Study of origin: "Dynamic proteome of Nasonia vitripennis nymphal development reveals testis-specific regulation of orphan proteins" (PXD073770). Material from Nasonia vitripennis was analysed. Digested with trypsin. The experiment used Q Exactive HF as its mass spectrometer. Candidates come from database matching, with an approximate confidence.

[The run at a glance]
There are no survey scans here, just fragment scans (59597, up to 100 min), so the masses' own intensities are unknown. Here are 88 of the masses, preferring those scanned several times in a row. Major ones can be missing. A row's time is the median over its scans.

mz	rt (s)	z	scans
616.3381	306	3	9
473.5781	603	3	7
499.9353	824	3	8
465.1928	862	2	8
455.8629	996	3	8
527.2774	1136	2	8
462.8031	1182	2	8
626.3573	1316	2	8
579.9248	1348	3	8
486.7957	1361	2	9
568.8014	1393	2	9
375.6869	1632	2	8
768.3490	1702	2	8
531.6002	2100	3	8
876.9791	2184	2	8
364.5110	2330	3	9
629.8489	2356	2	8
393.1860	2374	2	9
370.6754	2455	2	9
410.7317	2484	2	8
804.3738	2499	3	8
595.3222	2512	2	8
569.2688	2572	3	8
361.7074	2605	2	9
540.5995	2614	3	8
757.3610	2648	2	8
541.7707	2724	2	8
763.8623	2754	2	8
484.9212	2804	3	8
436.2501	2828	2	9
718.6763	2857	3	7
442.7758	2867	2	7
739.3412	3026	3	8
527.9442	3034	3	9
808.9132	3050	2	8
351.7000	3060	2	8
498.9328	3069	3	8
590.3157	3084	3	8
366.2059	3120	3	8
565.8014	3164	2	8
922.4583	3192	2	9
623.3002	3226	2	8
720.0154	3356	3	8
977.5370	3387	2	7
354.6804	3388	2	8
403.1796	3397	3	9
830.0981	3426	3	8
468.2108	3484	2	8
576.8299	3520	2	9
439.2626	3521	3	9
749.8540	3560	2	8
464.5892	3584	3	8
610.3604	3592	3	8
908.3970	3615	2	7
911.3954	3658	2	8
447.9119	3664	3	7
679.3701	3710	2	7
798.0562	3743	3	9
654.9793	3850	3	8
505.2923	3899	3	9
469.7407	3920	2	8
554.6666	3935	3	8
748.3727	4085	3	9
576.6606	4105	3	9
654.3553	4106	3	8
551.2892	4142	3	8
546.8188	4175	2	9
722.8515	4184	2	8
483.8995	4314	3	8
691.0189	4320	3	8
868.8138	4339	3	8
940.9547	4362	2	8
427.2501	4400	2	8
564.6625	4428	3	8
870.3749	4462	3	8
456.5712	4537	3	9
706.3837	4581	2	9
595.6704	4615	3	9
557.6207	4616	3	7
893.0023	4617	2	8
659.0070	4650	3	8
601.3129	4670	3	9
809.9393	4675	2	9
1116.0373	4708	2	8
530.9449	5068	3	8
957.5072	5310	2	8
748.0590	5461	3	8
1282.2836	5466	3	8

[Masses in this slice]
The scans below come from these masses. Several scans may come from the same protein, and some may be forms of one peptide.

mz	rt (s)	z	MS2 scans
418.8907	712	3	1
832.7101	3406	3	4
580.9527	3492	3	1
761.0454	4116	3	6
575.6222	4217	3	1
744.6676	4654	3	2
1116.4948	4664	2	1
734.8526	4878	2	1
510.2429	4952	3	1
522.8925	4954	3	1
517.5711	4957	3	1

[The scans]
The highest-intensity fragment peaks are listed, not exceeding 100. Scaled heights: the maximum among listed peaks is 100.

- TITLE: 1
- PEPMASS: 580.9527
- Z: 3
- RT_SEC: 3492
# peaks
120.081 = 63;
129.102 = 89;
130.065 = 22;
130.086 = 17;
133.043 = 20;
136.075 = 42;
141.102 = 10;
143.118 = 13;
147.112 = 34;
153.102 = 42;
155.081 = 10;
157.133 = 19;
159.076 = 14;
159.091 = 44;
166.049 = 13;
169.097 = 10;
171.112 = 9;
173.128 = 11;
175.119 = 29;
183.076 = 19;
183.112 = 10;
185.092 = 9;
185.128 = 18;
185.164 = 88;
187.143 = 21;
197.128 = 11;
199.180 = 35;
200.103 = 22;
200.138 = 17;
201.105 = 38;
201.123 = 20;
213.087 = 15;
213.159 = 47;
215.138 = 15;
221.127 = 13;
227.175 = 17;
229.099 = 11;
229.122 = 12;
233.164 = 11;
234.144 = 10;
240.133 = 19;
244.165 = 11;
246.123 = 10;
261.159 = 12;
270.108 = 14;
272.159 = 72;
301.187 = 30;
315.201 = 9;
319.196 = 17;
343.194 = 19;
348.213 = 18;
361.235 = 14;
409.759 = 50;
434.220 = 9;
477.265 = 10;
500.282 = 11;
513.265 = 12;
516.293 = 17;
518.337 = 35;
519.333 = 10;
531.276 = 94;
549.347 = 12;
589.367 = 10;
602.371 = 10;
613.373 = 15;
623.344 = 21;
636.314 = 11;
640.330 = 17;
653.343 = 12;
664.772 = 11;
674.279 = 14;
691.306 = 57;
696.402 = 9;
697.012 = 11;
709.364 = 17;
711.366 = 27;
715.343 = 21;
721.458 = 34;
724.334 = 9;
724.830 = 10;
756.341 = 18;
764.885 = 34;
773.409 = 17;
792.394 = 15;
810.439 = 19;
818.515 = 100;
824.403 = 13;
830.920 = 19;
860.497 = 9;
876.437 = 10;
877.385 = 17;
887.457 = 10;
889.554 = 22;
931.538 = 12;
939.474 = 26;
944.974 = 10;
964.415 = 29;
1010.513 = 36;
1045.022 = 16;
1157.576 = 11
Interpretation: QKLFLM[Oxidation]SWC[Carbamidomethyl]PDTAK (confidence 99%)
Protein: ADF-H domain-containing protein (100113672, A0A7M7LJ61)
Marked peaks: 120.081: b2-H2O 2+; 129.102: y1-H2O; 130.086: y1-NH3; 133.043: C(cam) immonium; 147.112: y1; 159.091: W immonium; 200.138: y2-H2O; 201.123: y2-NH3; 240.133: b2-NH3; 301.187: y3-H2O; 319.196: y3; 434.220: y4; 500.282: b4-NH3; 513.265: y5-H2O; 531.276: y5; 613.373: b5-NH3; 674.279: y6-NH3; 691.306: y6; 877.385: y7; 964.415: y8
Apparently also in the isolation window: VLVGTNFAEVAYDKSK, charge 3, m/z 580.98; its peaks: 213.159: b2; 234.144: y2; 477.265: y4; 640.330: y5; 711.366: y6; 810.439: y7; 939.474: y8; 1010.513: y9; 1157.576: y10

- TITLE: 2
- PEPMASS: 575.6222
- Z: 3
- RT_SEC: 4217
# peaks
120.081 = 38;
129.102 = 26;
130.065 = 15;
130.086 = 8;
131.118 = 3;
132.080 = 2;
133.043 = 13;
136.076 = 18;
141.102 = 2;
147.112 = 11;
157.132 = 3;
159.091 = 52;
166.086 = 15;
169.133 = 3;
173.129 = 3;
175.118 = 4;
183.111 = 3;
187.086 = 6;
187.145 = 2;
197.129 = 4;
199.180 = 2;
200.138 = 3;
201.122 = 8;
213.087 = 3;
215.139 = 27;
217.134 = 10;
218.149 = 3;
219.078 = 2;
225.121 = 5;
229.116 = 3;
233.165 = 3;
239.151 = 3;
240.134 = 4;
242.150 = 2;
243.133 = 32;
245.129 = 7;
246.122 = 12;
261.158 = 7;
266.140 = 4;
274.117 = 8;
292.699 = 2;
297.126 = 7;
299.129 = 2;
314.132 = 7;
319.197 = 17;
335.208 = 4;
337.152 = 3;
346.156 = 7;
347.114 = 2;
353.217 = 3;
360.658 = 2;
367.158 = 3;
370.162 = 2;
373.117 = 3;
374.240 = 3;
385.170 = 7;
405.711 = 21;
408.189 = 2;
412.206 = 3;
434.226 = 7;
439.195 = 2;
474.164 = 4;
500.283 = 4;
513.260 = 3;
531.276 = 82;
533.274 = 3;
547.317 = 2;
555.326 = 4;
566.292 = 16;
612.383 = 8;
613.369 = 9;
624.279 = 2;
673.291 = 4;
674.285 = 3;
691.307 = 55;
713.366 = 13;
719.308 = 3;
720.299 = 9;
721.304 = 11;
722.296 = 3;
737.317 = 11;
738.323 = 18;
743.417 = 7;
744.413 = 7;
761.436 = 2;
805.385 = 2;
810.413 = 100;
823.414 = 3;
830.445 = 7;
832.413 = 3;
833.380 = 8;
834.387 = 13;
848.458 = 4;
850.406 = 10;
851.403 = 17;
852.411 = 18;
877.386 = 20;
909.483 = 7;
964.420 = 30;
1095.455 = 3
Compared with scan 1, this peptide measures about 15.99 Da lighter. Shared peaks include that scan's y1, y3, y4, y5, y6, y7 and y8.
Interpretation: QKLFLMSWC[Carbamidomethyl]PDTAK (confidence 99%)
Protein: ADF-H domain-containing protein (100113672, A0A7M7LJ61)
Marked peaks: 120.081: b2-H2O 2+; 129.102: y1-H2O; 130.086: y1-NH3; 133.043: C(cam) immonium; 147.112: y1; 159.091: W immonium; 200.138: y2-H2O; 201.122: y2-NH3; 213.087: int. PD; 217.134: int. LM-CO; 218.149: y2; 219.078: int. MS; 233.165: int. LF-CO; 239.151: b2-H2O; 240.134: b2-NH3; 245.129: int. LM; 246.122: int. SW-CO; 261.158: int. LF; 266.140: y5 2+; 274.117: int. SW; 314.132: int. PDT; 319.197: y3; 337.152: y6-H2O 2+; 346.156: y6 2+; 347.114: int. WC[Carbamidomethyl]; 353.217: b3-NH3; 373.117: int. C[Carbamidomethyl]PD; 374.240: int. LFL; 385.170: int. PDTA; 434.226: y4; 439.195: y7 2+; 474.164: int. C[Carbamidomethyl]PDT; 500.283: b4-NH3; 513.260: y5-H2O; 531.276: y5; 612.383: b5-H2O; 613.369: b5-NH3; 673.291: y6-H2O; 674.285: y6-NH3; 691.307: y6; 743.417: b6-H2O; 744.413: b6-NH3; 761.436: b6; 830.445: b7-H2O; 848.458: b7; 877.386: y7; 964.420: y8; 1095.455: y9

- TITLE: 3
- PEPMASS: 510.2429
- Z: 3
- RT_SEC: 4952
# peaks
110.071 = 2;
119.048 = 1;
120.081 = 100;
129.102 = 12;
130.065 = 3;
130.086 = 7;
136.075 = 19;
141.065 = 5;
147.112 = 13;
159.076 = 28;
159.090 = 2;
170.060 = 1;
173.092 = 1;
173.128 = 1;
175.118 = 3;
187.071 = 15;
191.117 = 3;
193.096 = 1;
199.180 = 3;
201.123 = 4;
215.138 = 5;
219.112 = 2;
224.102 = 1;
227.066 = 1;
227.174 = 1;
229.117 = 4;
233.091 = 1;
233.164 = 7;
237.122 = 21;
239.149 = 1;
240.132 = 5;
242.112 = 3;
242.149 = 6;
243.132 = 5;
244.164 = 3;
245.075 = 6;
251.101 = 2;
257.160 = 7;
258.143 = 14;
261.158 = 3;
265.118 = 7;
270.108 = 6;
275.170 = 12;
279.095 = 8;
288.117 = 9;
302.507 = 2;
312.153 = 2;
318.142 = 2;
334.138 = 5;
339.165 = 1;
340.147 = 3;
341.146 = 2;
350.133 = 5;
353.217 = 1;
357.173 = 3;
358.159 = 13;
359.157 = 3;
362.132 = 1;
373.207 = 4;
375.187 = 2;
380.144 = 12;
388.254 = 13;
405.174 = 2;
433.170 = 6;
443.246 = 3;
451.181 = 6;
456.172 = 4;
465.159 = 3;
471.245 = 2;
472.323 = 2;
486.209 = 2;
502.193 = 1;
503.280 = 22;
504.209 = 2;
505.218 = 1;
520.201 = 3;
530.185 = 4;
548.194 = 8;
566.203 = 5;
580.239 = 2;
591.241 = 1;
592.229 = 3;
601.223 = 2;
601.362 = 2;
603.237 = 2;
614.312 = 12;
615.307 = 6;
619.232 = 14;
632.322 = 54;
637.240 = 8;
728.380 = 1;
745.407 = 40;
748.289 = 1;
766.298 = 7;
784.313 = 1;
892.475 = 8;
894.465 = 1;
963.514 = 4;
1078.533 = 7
Interpretation: DATYDAFLEDLQK (confidence 99%)
Protein: ADF-H domain-containing protein (100113672, A0A7M7LJ61)
Marked peaks: 120.081: F immonium; 129.102: y1-H2O; 130.086: y1-NH3; 136.075: Y immonium; 147.112: y1; 159.076: a2; 173.092: int. AT; 187.071: b2; 191.117: int. AF-CO; 201.123: int. DL-CO; 215.138: int. LE-CO; 219.112: int. AF; 227.066: int. ED-H2O; 229.117: int. DL; 233.164: int. FL-CO; 237.122: int. TY-CO; 242.149: int. LQ; 243.132: int. LE; 245.075: int. ED; 251.101: int. YD-CO; 257.160: y2-H2O; 258.143: y2-NH3; 261.158: int. FL; 265.118: int. TY; 270.108: b3-H2O; 275.170: y2; 279.095: int. YD; 288.117: b3; 334.138: int. DAF; 340.147: int. LED-H2O; 350.133: int. YDA; 357.173: int. DLQ; 358.159: int. LED; 362.132: int. TYD-H2O; 373.207: y6 2+; 380.144: int. TYD; 388.254: y3; 433.170: b4-H2O; 451.181: b4; 471.245: int. LEDL; 503.280: y4; 548.194: b5-H2O; 566.203: b5; 614.312: y5-H2O; 619.232: b6-H2O; 632.322: y5; 637.240: b6; 728.380: y6-NH3; 745.407: y6; 766.298: b7-H2O; 784.313: b7; 892.475: y7; 963.514: y8; 1078.533: y9

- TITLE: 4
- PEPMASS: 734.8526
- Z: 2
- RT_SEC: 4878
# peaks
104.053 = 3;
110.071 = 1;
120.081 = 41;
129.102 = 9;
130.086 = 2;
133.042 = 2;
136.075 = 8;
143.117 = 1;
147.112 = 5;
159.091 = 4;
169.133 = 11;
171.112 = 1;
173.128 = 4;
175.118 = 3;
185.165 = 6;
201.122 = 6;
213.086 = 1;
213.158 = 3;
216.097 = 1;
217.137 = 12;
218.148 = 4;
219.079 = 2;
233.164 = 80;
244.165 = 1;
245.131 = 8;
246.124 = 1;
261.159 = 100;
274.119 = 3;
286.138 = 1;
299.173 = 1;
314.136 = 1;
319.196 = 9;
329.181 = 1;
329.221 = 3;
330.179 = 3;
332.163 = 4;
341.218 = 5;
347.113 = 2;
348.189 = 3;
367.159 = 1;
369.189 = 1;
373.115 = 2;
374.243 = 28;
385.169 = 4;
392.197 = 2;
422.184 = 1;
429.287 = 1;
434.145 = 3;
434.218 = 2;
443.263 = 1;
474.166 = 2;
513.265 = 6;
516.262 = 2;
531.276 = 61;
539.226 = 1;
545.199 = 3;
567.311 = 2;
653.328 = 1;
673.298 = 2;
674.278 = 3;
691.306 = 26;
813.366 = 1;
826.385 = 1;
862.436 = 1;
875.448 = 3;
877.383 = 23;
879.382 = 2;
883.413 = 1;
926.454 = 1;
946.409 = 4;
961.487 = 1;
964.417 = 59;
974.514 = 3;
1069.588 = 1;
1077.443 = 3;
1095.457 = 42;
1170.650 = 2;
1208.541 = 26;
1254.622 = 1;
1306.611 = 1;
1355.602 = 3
Compared with scan 2, this peptide measures about 256.15 Da lighter. Recurring here: that scan's y2, y3, y4, y5, y6, y7, y8 and y9.
Interpretation: LFLMSWC[Carbamidomethyl]PDTAK (confidence 99%)
Protein: ADF-H domain-containing protein (100113672, A0A7M7LJ61)
Marked peaks: 104.053: M immonium; 120.081: F immonium; 129.102: y1-H2O; 130.086: y1-NH3; 133.042: C(cam) immonium; 147.112: y1; 159.091: W immonium; 201.122: y2-NH3; 213.086: int. PD; 217.137: int. LM-CO; 218.148: y2; 219.079: int. MS; 233.164: a2; 245.131: int. LM; 246.124: int. SW-CO; 261.159: b2; 274.119: int. SW; 314.136: int. PDT; 319.196: y3; 332.163: int. LMS; 373.115: int. C[Carbamidomethyl]PD; 374.243: b3; 385.169: int. PDTA; 392.197: int. FLM; 434.145: int. SWC[Carbamidomethyl]; 434.218: y4; 474.166: int. C[Carbamidomethyl]PDT; 513.265: y5-H2O; 531.276: y5; 539.226: y9-H2O 2+; 673.298: y6-H2O; 674.278: y6-NH3; 691.306: y6; 877.383: y7; 946.409: y8-H2O; 964.417: y8; 1077.443: y9-H2O; 1095.457: y9; 1208.541: y10; 1355.602: y11

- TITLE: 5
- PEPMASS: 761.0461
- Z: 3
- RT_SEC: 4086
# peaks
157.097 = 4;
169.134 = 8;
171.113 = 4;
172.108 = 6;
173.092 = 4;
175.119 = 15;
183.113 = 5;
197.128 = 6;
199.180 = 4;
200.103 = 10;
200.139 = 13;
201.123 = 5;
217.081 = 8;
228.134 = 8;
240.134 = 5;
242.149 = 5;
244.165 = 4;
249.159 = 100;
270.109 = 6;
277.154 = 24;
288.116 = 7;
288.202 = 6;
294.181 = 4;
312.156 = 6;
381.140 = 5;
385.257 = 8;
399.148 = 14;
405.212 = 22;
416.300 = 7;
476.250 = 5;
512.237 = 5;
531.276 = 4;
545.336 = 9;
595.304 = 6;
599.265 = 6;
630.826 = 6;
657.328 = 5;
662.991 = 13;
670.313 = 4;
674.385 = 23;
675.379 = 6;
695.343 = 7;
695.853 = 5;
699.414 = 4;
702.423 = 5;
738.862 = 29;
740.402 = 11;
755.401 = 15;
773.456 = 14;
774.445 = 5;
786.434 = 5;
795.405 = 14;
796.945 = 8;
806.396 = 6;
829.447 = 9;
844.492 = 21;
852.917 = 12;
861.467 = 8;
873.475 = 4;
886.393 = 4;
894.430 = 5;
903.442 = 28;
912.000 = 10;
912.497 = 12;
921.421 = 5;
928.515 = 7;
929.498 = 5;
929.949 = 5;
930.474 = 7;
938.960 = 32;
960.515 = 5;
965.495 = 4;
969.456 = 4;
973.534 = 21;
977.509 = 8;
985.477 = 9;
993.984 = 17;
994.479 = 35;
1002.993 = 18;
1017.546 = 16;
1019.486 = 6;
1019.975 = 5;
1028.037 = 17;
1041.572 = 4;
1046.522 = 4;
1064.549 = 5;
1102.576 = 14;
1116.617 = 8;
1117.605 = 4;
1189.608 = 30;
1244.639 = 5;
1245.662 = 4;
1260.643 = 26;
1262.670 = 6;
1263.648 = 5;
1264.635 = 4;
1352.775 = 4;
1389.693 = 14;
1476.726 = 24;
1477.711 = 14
Interpretation: YIQATDLSEASEEAVEEKLR (confidence 99%)
Protein: ADF-H domain-containing protein (100113672, A0A7M7LJ61)
Marked peaks: 171.113: int. AV; 172.108: int. QA-CO; 173.092: int. AT; 175.119: y1; 183.113: int. LS-H2O; 200.103: int. QA; 200.139: y3-NH3 2+; 201.123: int. LS; 217.081: int. TD; 242.149: int. IQ; 249.159: a2; 277.154: b2; 288.202: y2; 405.212: b3; 416.300: y3; 476.250: b4; 545.336: y4; 595.304: y10 2+; 630.826: y11 2+; 674.385: y5; 695.343: y12 2+; 738.862: y13 2+; 773.456: y6; 795.405: y14 2+; 844.492: y7; 852.917: y15 2+; 894.430: y16-H2O 2+; 903.442: y16 2+; 929.949: y17-H2O 2+; 938.960: y17 2+; 973.534: y8; 993.984: y18-H2O 2+; 994.479: y18-NH3 2+; 1002.993: y18 2+; 1102.576: y9; 1189.608: y10; 1260.643: y11; 1389.693: y12; 1476.726: y13

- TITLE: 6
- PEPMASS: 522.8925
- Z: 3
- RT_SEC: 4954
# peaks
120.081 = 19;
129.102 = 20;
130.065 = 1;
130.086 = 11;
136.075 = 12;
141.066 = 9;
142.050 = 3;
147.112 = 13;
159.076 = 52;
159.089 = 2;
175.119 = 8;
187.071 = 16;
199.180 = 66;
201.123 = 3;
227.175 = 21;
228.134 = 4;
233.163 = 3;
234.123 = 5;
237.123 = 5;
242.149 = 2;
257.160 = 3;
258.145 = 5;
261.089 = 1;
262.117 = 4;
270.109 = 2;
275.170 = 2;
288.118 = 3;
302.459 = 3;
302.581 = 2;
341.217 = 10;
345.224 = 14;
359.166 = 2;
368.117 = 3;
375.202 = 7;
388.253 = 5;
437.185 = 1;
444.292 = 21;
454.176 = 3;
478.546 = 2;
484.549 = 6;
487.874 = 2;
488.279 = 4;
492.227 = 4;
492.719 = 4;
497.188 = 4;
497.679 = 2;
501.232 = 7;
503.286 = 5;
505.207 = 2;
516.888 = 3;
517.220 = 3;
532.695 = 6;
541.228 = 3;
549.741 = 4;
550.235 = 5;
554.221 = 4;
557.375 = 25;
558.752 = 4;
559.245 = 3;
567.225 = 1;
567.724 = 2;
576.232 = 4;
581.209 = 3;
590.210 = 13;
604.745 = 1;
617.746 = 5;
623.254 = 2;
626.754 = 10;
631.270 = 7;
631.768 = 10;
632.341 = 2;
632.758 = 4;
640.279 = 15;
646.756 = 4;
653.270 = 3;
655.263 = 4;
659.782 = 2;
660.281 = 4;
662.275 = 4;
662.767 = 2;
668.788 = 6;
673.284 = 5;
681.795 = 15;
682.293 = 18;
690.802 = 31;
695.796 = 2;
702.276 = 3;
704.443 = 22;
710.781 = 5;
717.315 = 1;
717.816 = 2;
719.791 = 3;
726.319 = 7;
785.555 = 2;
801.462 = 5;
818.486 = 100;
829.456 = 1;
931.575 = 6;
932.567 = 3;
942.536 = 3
Compared with scan 3, the neutral mass is about 37.95 Da heavier. Shared peaks include scan 3's b2, b3, y1, y2, y3 and y4.
Interpretation: DATYDAFLEDLQK and a calcium ion in place of two protons (+37.947 Da), position not fixed by the fragments (confidence 90%)
Protein: ADF-H domain-containing protein (100113672, A0A7M7LJ61)
Marked peaks: 120.081: F immonium; 129.102: y1-H2O; 130.086: y1-NH3; 136.075: Y immonium; 147.112: y1; 159.076: a2; 187.071: b2; 257.160: y2-H2O; 258.145: y2-NH3; 270.109: b3-H2O; 275.170: y2; 288.118: b3; 388.253: y3; 484.549: y12 3+; 503.286: y4; 516.888: precursor-H2O 3+; 517.220: precursor-NH3 3+; 549.741: y9-H2O 2+; 550.235: y9-NH3 2+; 558.752: y9 2+; 631.270: y10-H2O 2+; 631.768: y10-NH3 2+; 640.279: y10 2+; 681.795: y11-H2O 2+; 682.293: y11-NH3 2+; 690.802: y11 2+; 717.315: y12-H2O 2+; 726.319: y12 2+

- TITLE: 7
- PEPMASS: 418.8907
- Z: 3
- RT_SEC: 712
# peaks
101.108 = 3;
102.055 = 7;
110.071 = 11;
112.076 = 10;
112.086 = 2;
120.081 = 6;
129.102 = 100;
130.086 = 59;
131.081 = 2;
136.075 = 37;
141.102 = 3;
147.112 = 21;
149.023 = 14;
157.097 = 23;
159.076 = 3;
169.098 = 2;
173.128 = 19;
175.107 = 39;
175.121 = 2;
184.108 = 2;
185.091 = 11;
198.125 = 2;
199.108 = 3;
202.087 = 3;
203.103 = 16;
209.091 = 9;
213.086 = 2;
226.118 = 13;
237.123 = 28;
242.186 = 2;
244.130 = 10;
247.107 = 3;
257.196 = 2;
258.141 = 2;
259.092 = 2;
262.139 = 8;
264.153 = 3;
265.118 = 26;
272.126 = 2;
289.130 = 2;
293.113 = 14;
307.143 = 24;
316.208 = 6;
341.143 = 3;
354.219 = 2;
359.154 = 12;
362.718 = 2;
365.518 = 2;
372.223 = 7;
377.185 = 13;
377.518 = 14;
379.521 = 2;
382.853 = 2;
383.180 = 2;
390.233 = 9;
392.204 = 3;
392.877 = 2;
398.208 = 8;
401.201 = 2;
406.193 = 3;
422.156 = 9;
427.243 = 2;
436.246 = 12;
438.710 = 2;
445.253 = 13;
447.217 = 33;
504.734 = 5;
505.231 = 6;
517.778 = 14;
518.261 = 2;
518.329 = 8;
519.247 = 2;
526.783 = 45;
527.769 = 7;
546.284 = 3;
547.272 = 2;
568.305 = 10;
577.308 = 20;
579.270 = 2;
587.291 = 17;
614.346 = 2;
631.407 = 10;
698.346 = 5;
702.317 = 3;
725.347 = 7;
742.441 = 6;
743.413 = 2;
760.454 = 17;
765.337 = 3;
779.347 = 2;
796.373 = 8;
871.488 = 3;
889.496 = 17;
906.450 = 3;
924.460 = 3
Interpretation: TTYEEIKKDK (confidence 99%)
Protein: ADF-H domain-containing protein (100113672, A0A7M7LJ61)
Marked peaks: 101.108: K immonium; 102.055: E immonium; 129.102: y1-H2O; 130.086: y1-NH3; 136.075: Y immonium; 147.112: y1; 175.107: a2; 185.091: b2-H2O; 203.103: b2; 237.123: int. TY-CO; 242.186: int. IK; 244.130: y2-H2O; 247.107: int. TY-H2O; 257.196: int. KK; 259.092: int. EE; 262.139: y2; 265.118: int. TY; 293.113: int. YE; 316.208: y5 2+; 372.223: y3-H2O; 390.233: y3; 422.156: int. YEE; 436.246: y7-H2O 2+; 445.253: y7 2+; 517.778: y8-H2O 2+; 518.329: y4; 526.783: y8 2+; 568.305: y9-H2O 2+; 577.308: y9 2+; 631.407: y5; 742.441: y6-H2O; 760.454: y6; 871.488: y7-H2O; 889.496: y7

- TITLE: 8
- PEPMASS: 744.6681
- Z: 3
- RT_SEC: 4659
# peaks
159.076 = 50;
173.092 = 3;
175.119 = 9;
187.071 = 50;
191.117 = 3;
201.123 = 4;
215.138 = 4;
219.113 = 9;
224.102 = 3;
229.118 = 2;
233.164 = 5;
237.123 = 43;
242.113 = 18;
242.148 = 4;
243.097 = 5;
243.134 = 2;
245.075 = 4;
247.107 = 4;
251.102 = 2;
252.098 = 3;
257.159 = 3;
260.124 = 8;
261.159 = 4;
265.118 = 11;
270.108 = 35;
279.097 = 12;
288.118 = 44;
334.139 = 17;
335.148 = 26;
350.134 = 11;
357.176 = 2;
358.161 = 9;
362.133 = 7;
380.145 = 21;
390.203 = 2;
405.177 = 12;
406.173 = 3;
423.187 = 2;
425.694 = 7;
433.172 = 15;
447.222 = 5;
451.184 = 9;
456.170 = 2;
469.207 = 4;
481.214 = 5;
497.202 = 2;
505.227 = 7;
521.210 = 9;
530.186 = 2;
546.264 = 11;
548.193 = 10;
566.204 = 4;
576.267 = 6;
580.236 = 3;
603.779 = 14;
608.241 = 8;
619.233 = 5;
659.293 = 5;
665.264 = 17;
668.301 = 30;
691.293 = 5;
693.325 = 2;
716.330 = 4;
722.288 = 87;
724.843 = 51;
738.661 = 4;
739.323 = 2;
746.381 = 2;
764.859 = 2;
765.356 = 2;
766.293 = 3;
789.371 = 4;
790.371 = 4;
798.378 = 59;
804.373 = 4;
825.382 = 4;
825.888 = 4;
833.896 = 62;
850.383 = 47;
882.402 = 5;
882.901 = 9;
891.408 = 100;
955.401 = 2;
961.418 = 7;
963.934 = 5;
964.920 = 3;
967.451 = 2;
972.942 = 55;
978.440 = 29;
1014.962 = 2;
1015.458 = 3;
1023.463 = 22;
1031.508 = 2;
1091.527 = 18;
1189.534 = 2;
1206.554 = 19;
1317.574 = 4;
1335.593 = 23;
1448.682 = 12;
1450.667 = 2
Compared with scan 3, the neutral mass is about 703.28 Da heavier. Recurring here: scan 3's b2, b3, b4 and b5. Shifted by that mass: that scan's y1 to 850.383 (y8 here), y2 to 978.440 (y9 here), y3 to 1091.527 (y10 here), y4 to 1206.554 (y11 here), y5 to 1335.593 (y12 here).
Interpretation: DATYDAFLEDLQKGGSGEC[Carbamidomethyl]R (confidence 99%)
Protein: ADF-H domain-containing protein (100113672, A0A7M7LJ61)
Marked peaks: 159.076: a2; 173.092: int. AT; 175.119: y1; 187.071: b2; 191.117: int. AF-CO; 201.123: int. DL-CO; 215.138: int. LE-CO; 219.113: int. AF; 229.118: int. DL; 233.164: int. FL-CO; 237.123: int. TY-CO; 242.148: int. LQ; 243.134: int. LE; 245.075: int. ED; 247.107: int. TY-H2O; 251.102: int. YD-CO; 257.159: int. QK; 260.124: a3; 261.159: int. FL; 265.118: int. TY; 270.108: b3-H2O; 279.097: int. YD; 288.118: b3; 334.139: int. DAF; 335.148: y2; 350.134: int. YDA; 357.176: int. DLQ; 358.161: int. LED; 362.133: int. TYD-H2O; 380.145: int. TYD; 390.203: int. FLE; 423.187: a4; 425.694: y8 2+; 433.172: b4-H2O; 447.222: int. DAFL; 451.184: b4; 481.214: y9-NH3 2+; 497.202: int. YDAF; 505.227: int. FLED; 521.210: y4; 546.264: y10 2+; 548.193: b5-H2O; 566.204: b5; 603.779: y11 2+; 608.241: y5; 619.233: b6-H2O; 659.293: y12-H2O 2+; 665.264: y6; 668.301: y12 2+; 716.330: y13-NH3 2+; 722.288: y7; 724.843: y13 2+; 738.661: precursor-H2O 3+; 789.371: y14-H2O 2+; 798.378: y14 2+; 804.373: b15-NH3 2+; 825.382: y15-NH3 2+; 825.888: y15-NH3 2+ iso1; 833.896: y15 2+; 850.383: y8; 882.402: y16-H2O 2+; 882.901: y16-NH3 2+; 891.408: y16 2+; 961.418: y9-NH3; 963.934: y17-H2O 2+; 972.942: y17 2+; 978.440: y9; 1014.962: y18-NH3 2+; 1015.458: y18-NH3 2+ iso1; 1023.463: y18 2+; 1091.527: y10; 1189.534: y11-NH3; 1206.554: y11; 1317.574: y12-H2O; 1335.593: y12; 1448.682: y13

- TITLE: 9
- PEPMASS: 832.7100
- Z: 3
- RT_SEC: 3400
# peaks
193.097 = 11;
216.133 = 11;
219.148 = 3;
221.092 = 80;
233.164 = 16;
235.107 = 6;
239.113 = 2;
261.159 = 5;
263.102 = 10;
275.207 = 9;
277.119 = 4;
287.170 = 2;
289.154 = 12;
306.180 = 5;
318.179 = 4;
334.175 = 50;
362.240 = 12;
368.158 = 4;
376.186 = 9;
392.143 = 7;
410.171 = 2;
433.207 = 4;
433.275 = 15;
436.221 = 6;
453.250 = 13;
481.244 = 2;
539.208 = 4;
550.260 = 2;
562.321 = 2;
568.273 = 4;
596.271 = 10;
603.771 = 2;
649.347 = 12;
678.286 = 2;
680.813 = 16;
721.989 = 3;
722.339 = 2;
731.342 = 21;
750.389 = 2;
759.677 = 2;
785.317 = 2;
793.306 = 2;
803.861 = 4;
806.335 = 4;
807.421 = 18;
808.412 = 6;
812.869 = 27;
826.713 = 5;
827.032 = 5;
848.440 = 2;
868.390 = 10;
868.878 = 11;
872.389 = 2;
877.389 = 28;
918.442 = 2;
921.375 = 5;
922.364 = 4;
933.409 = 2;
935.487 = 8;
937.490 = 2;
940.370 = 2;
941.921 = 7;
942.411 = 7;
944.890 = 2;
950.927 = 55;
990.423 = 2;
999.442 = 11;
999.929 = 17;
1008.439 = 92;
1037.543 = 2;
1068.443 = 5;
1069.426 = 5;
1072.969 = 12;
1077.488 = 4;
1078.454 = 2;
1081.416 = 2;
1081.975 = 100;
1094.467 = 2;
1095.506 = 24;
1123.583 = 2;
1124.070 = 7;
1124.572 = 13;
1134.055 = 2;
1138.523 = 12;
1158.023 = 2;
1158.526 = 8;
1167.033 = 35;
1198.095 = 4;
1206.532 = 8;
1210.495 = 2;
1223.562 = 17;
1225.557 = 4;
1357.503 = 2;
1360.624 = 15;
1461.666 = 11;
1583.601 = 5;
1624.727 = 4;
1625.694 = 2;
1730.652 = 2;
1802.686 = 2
Interpretation: YGLFDFEYTHQC[Carbamidomethyl]QGTSEASKK (confidence 99%)
Protein: ADF-H domain-containing protein (100113672, A0A7M7LJ61)
Marked peaks: 193.097: a2; 216.133: int. SK; 221.092: b2; 233.164: int. LF-CO; 235.107: int. FD-CO; 239.113: int. TH; 261.159: int. LF; 263.102: int. FD; 275.207: y2; 277.119: int. FE; 287.170: int. ASK; 306.180: a3; 318.179: int. GLF; 334.175: b3; 362.240: y3; 376.186: int. LFD; 392.143: int. DFE; 410.171: int. FDF; 433.207: int. GLFD; 433.275: y4; 453.250: a4; 481.244: b4; 562.321: y5; 568.273: a5; 596.271: b5; 603.771: y11-NH3 2+; 649.347: y6; 680.813: y12 2+; 722.339: y13-H2O 2+; 731.342: y13 2+; 750.389: y7; 803.861: y14-H2O 2+; 807.421: y8; 812.869: y14 2+; 826.713: precursor-H2O 3+; 827.032: precursor-NH3 3+; 868.390: y15-H2O 2+; 868.878: y15-NH3 2+; 872.389: b7; 877.389: y15 2+; 918.442: y9-NH3; 935.487: y9; 941.921: y16-H2O 2+; 942.411: y16-NH3 2+; 950.927: y16 2+; 999.442: y17-H2O 2+; 999.929: y17-NH3 2+; 1008.439: y17 2+; 1072.969: y18-H2O 2+; 1077.488: y10-H2O; 1081.975: y18 2+; 1095.506: y10; 1138.523: y19 2+; 1158.023: y20-H2O 2+; 1158.526: y20-NH3 2+; 1167.033: y20 2+; 1206.532: y11-NH3; 1223.562: y11; 1360.624: y12; 1461.666: y13; 1624.727: y14

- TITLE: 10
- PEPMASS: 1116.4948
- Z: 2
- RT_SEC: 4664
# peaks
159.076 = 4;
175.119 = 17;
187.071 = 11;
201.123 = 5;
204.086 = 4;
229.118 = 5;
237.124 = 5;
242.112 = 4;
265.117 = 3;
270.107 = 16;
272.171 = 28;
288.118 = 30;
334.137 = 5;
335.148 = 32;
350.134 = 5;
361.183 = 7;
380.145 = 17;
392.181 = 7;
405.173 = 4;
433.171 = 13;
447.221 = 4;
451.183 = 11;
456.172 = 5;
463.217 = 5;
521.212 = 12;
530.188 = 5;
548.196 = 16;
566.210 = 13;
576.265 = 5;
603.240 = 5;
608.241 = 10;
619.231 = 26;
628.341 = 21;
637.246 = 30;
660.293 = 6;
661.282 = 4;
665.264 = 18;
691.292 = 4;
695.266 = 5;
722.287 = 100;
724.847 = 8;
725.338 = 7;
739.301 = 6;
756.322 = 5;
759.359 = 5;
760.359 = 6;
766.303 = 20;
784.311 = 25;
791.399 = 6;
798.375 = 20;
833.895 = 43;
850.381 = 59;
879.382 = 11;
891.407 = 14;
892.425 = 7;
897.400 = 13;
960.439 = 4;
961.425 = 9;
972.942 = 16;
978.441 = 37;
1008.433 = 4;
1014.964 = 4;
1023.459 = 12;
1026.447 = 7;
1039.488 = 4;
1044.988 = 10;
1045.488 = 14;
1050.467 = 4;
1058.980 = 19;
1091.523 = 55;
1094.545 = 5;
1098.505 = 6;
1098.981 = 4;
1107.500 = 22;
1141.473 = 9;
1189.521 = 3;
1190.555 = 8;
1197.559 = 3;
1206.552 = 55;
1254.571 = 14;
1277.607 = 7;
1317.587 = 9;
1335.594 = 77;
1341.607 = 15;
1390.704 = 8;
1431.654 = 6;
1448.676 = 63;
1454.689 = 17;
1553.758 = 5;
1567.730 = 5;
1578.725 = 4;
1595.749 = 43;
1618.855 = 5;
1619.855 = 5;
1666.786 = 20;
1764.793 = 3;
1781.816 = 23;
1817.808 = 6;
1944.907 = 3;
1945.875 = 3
The same neutral mass as scan 8, at another charge and at about the same time. Shared peaks include that scan's y12, y13, y13 2+, y14 2+, y15 2+, y16 2+, y17 2+ and y18 2+.
Interpretation: DATYDAFLEDLQKGGSGEC[Carbamidomethyl]R (confidence 99%)
Protein: ADF-H domain-containing protein (100113672, A0A7M7LJ61)
Marked peaks: 159.076: a2; 175.119: y1; 187.071: b2; 237.124: int. TY-CO; 265.117: int. TY; 270.107: b3-H2O; 288.118: b3; 334.137: int. DAF; 335.148: y2; 350.134: int. YDA; 380.145: int. TYD; 433.171: b4-H2O; 447.221: int. DAFL; 451.183: b4; 521.212: y4; 548.196: b5-H2O; 566.210: b5; 608.241: y5; 619.231: b6-H2O; 637.246: b6; 665.264: y6; 722.287: y7; 724.847: y13 2+; 756.322: a7; 766.303: b7-H2O; 784.311: b7; 798.375: y14 2+; 833.895: y15 2+; 850.381: y8; 879.382: b8-H2O; 891.407: y16 2+; 897.400: b8; 960.439: y9-H2O; 961.425: y9-NH3; 972.942: y17 2+; 978.441: y9; 1008.433: b9-H2O; 1014.964: y18-NH3 2+; 1023.459: y18 2+; 1026.447: b9; 1050.467: y19-NH3 2+; 1058.980: y19 2+; 1091.523: y10; 1107.500: precursor-H2O 2+; 1141.473: b10; 1189.521: y11-NH3; 1206.552: y11; 1317.587: y12-H2O; 1335.594: y12; 1431.654: y13-NH3; 1448.676: y13; 1567.730: b14; 1578.725: y14-NH3; 1595.749: y14; 1666.786: y15; 1764.793: y16-NH3; 1781.816: y16
Apparently also in the isolation window: DLYANTVLSGGTTM[Oxidation]YPGIADR, charge 2, m/z 1116.04; its peaks: 229.118: b2; 361.183: y3; 392.181: b3; 463.217: b4; 628.341: y6; 791.399: y7; 1039.488: y9; 1197.559: y11; 1254.571: y12; 1341.607: y13; 1454.689: y14; 1553.758: y15

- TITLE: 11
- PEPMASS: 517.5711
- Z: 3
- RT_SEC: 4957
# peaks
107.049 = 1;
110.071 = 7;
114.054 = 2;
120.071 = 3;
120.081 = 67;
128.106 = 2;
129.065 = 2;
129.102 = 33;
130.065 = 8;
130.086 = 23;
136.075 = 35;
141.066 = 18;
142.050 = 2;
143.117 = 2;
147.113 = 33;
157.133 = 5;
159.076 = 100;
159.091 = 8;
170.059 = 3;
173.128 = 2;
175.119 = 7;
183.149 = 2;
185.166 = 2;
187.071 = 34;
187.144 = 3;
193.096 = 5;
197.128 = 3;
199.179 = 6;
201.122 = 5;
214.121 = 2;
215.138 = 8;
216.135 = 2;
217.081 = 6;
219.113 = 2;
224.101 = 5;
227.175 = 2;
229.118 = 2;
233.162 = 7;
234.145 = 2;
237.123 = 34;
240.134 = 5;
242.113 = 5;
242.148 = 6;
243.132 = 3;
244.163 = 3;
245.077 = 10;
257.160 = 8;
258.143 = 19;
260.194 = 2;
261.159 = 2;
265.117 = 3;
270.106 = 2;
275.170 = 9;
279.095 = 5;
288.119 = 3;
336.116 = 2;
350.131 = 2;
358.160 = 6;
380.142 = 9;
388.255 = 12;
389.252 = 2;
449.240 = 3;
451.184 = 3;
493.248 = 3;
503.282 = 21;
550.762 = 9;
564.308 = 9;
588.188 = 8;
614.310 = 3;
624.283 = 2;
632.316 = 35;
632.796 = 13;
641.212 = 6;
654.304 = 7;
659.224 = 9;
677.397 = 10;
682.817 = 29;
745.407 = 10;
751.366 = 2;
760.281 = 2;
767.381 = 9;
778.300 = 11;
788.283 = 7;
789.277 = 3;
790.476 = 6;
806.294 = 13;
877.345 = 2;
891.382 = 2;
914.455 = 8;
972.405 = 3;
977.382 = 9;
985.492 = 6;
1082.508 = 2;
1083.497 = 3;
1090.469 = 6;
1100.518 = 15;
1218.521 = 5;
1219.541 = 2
Relative to scan 3, the neutral mass is about 21.98 Da heavier. Shared peaks include scan 3's b2, b3, b4, y1, y2, y3 and y4. Shifted by that mass: that scan's y5 to 654.304, y6 to 767.381, y7 to 914.455, y8 to 985.492, y9 to 1100.518.
Interpretation: DATYDAFLEDLQK and a sodium ion in place of a proton (+21.982 Da), position not fixed by the fragments (confidence 90%)
Protein: ADF-H domain-containing protein (100113672, A0A7M7LJ61)
Marked peaks: 120.081: F immonium; 129.102: y1-H2O; 130.086: y1-NH3; 136.075: Y immonium; 147.113: y1; 159.076: a2; 187.071: b2; 201.122: int. DL-CO; 219.113: int. AF; 229.118: int. DL; 233.162: int. FL-CO; 237.123: int. TY-CO; 242.148: int. LQ; 257.160: y2-H2O; 258.143: y2-NH3; 261.159: int. FL; 265.117: int. TY; 270.106: b3-H2O; 275.170: y2; 279.095: int. YD; 288.119: b3; 350.131: int. YDA; 380.142: int. TYD; 388.255: y3; 451.184: b4; 493.248: y8 2+; 503.282: y4; 550.762: y9 2+; 654.304: y5; 682.817: y11 2+; 767.381: y6; 914.455: y7; 985.492: y8; 1082.508: y9-H2O; 1083.497: y9-NH3; 1100.518: y9

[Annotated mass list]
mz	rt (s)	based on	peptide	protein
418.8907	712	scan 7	TTYEEIKKDK	ADF-H domain-containing protein (A0A7M7LJ61)
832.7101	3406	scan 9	YGLFDFEYTHQC[Carbamidomethyl]QGTSEASKK	ADF-H domain-containing protein (A0A7M7LJ61)
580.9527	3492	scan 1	QKLFLM[Oxidation]SWC[Carbamidomethyl]PDTAK	ADF-H domain-containing protein (A0A7M7LJ61)
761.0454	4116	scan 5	YIQATDLSEASEEAVEEKLR	ADF-H domain-containing protein (A0A7M7LJ61)
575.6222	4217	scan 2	QKLFLMSWC[Carbamidomethyl]PDTAK	ADF-H domain-containing protein (A0A7M7LJ61)
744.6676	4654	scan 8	DATYDAFLEDLQKGGSGEC[Carbamidomethyl]R	ADF-H domain-containing protein (A0A7M7LJ61)
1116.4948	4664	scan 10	DATYDAFLEDLQKGGSGEC[Carbamidomethyl]R	ADF-H domain-containing protein (A0A7M7LJ61)
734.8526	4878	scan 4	LFLMSWC[Carbamidomethyl]PDTAK	ADF-H domain-containing protein (A0A7M7LJ61)
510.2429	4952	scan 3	DATYDAFLEDLQK	ADF-H domain-containing protein (A0A7M7LJ61)
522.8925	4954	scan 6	DATYDAFLEDLQK and a calcium ion in place of two protons (+37.947 Da), position not fixed by the fragments	ADF-H domain-containing protein (A0A7M7LJ61)
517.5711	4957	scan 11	DATYDAFLEDLQK plus a sodium ion in place of a proton (+21.982 Da), site not determined	ADF-H domain-containing protein (A0A7M7LJ61)

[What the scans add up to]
- Scans 1, 2, 3, 4, 5, 6, 7, 8, 9, 10 and 11: 7 peptides of ADF-H domain-containing protein (100113672, A0A7M7LJ61). These scans cover residues 13-22, 46-100 and 124-143 of its 148 residues.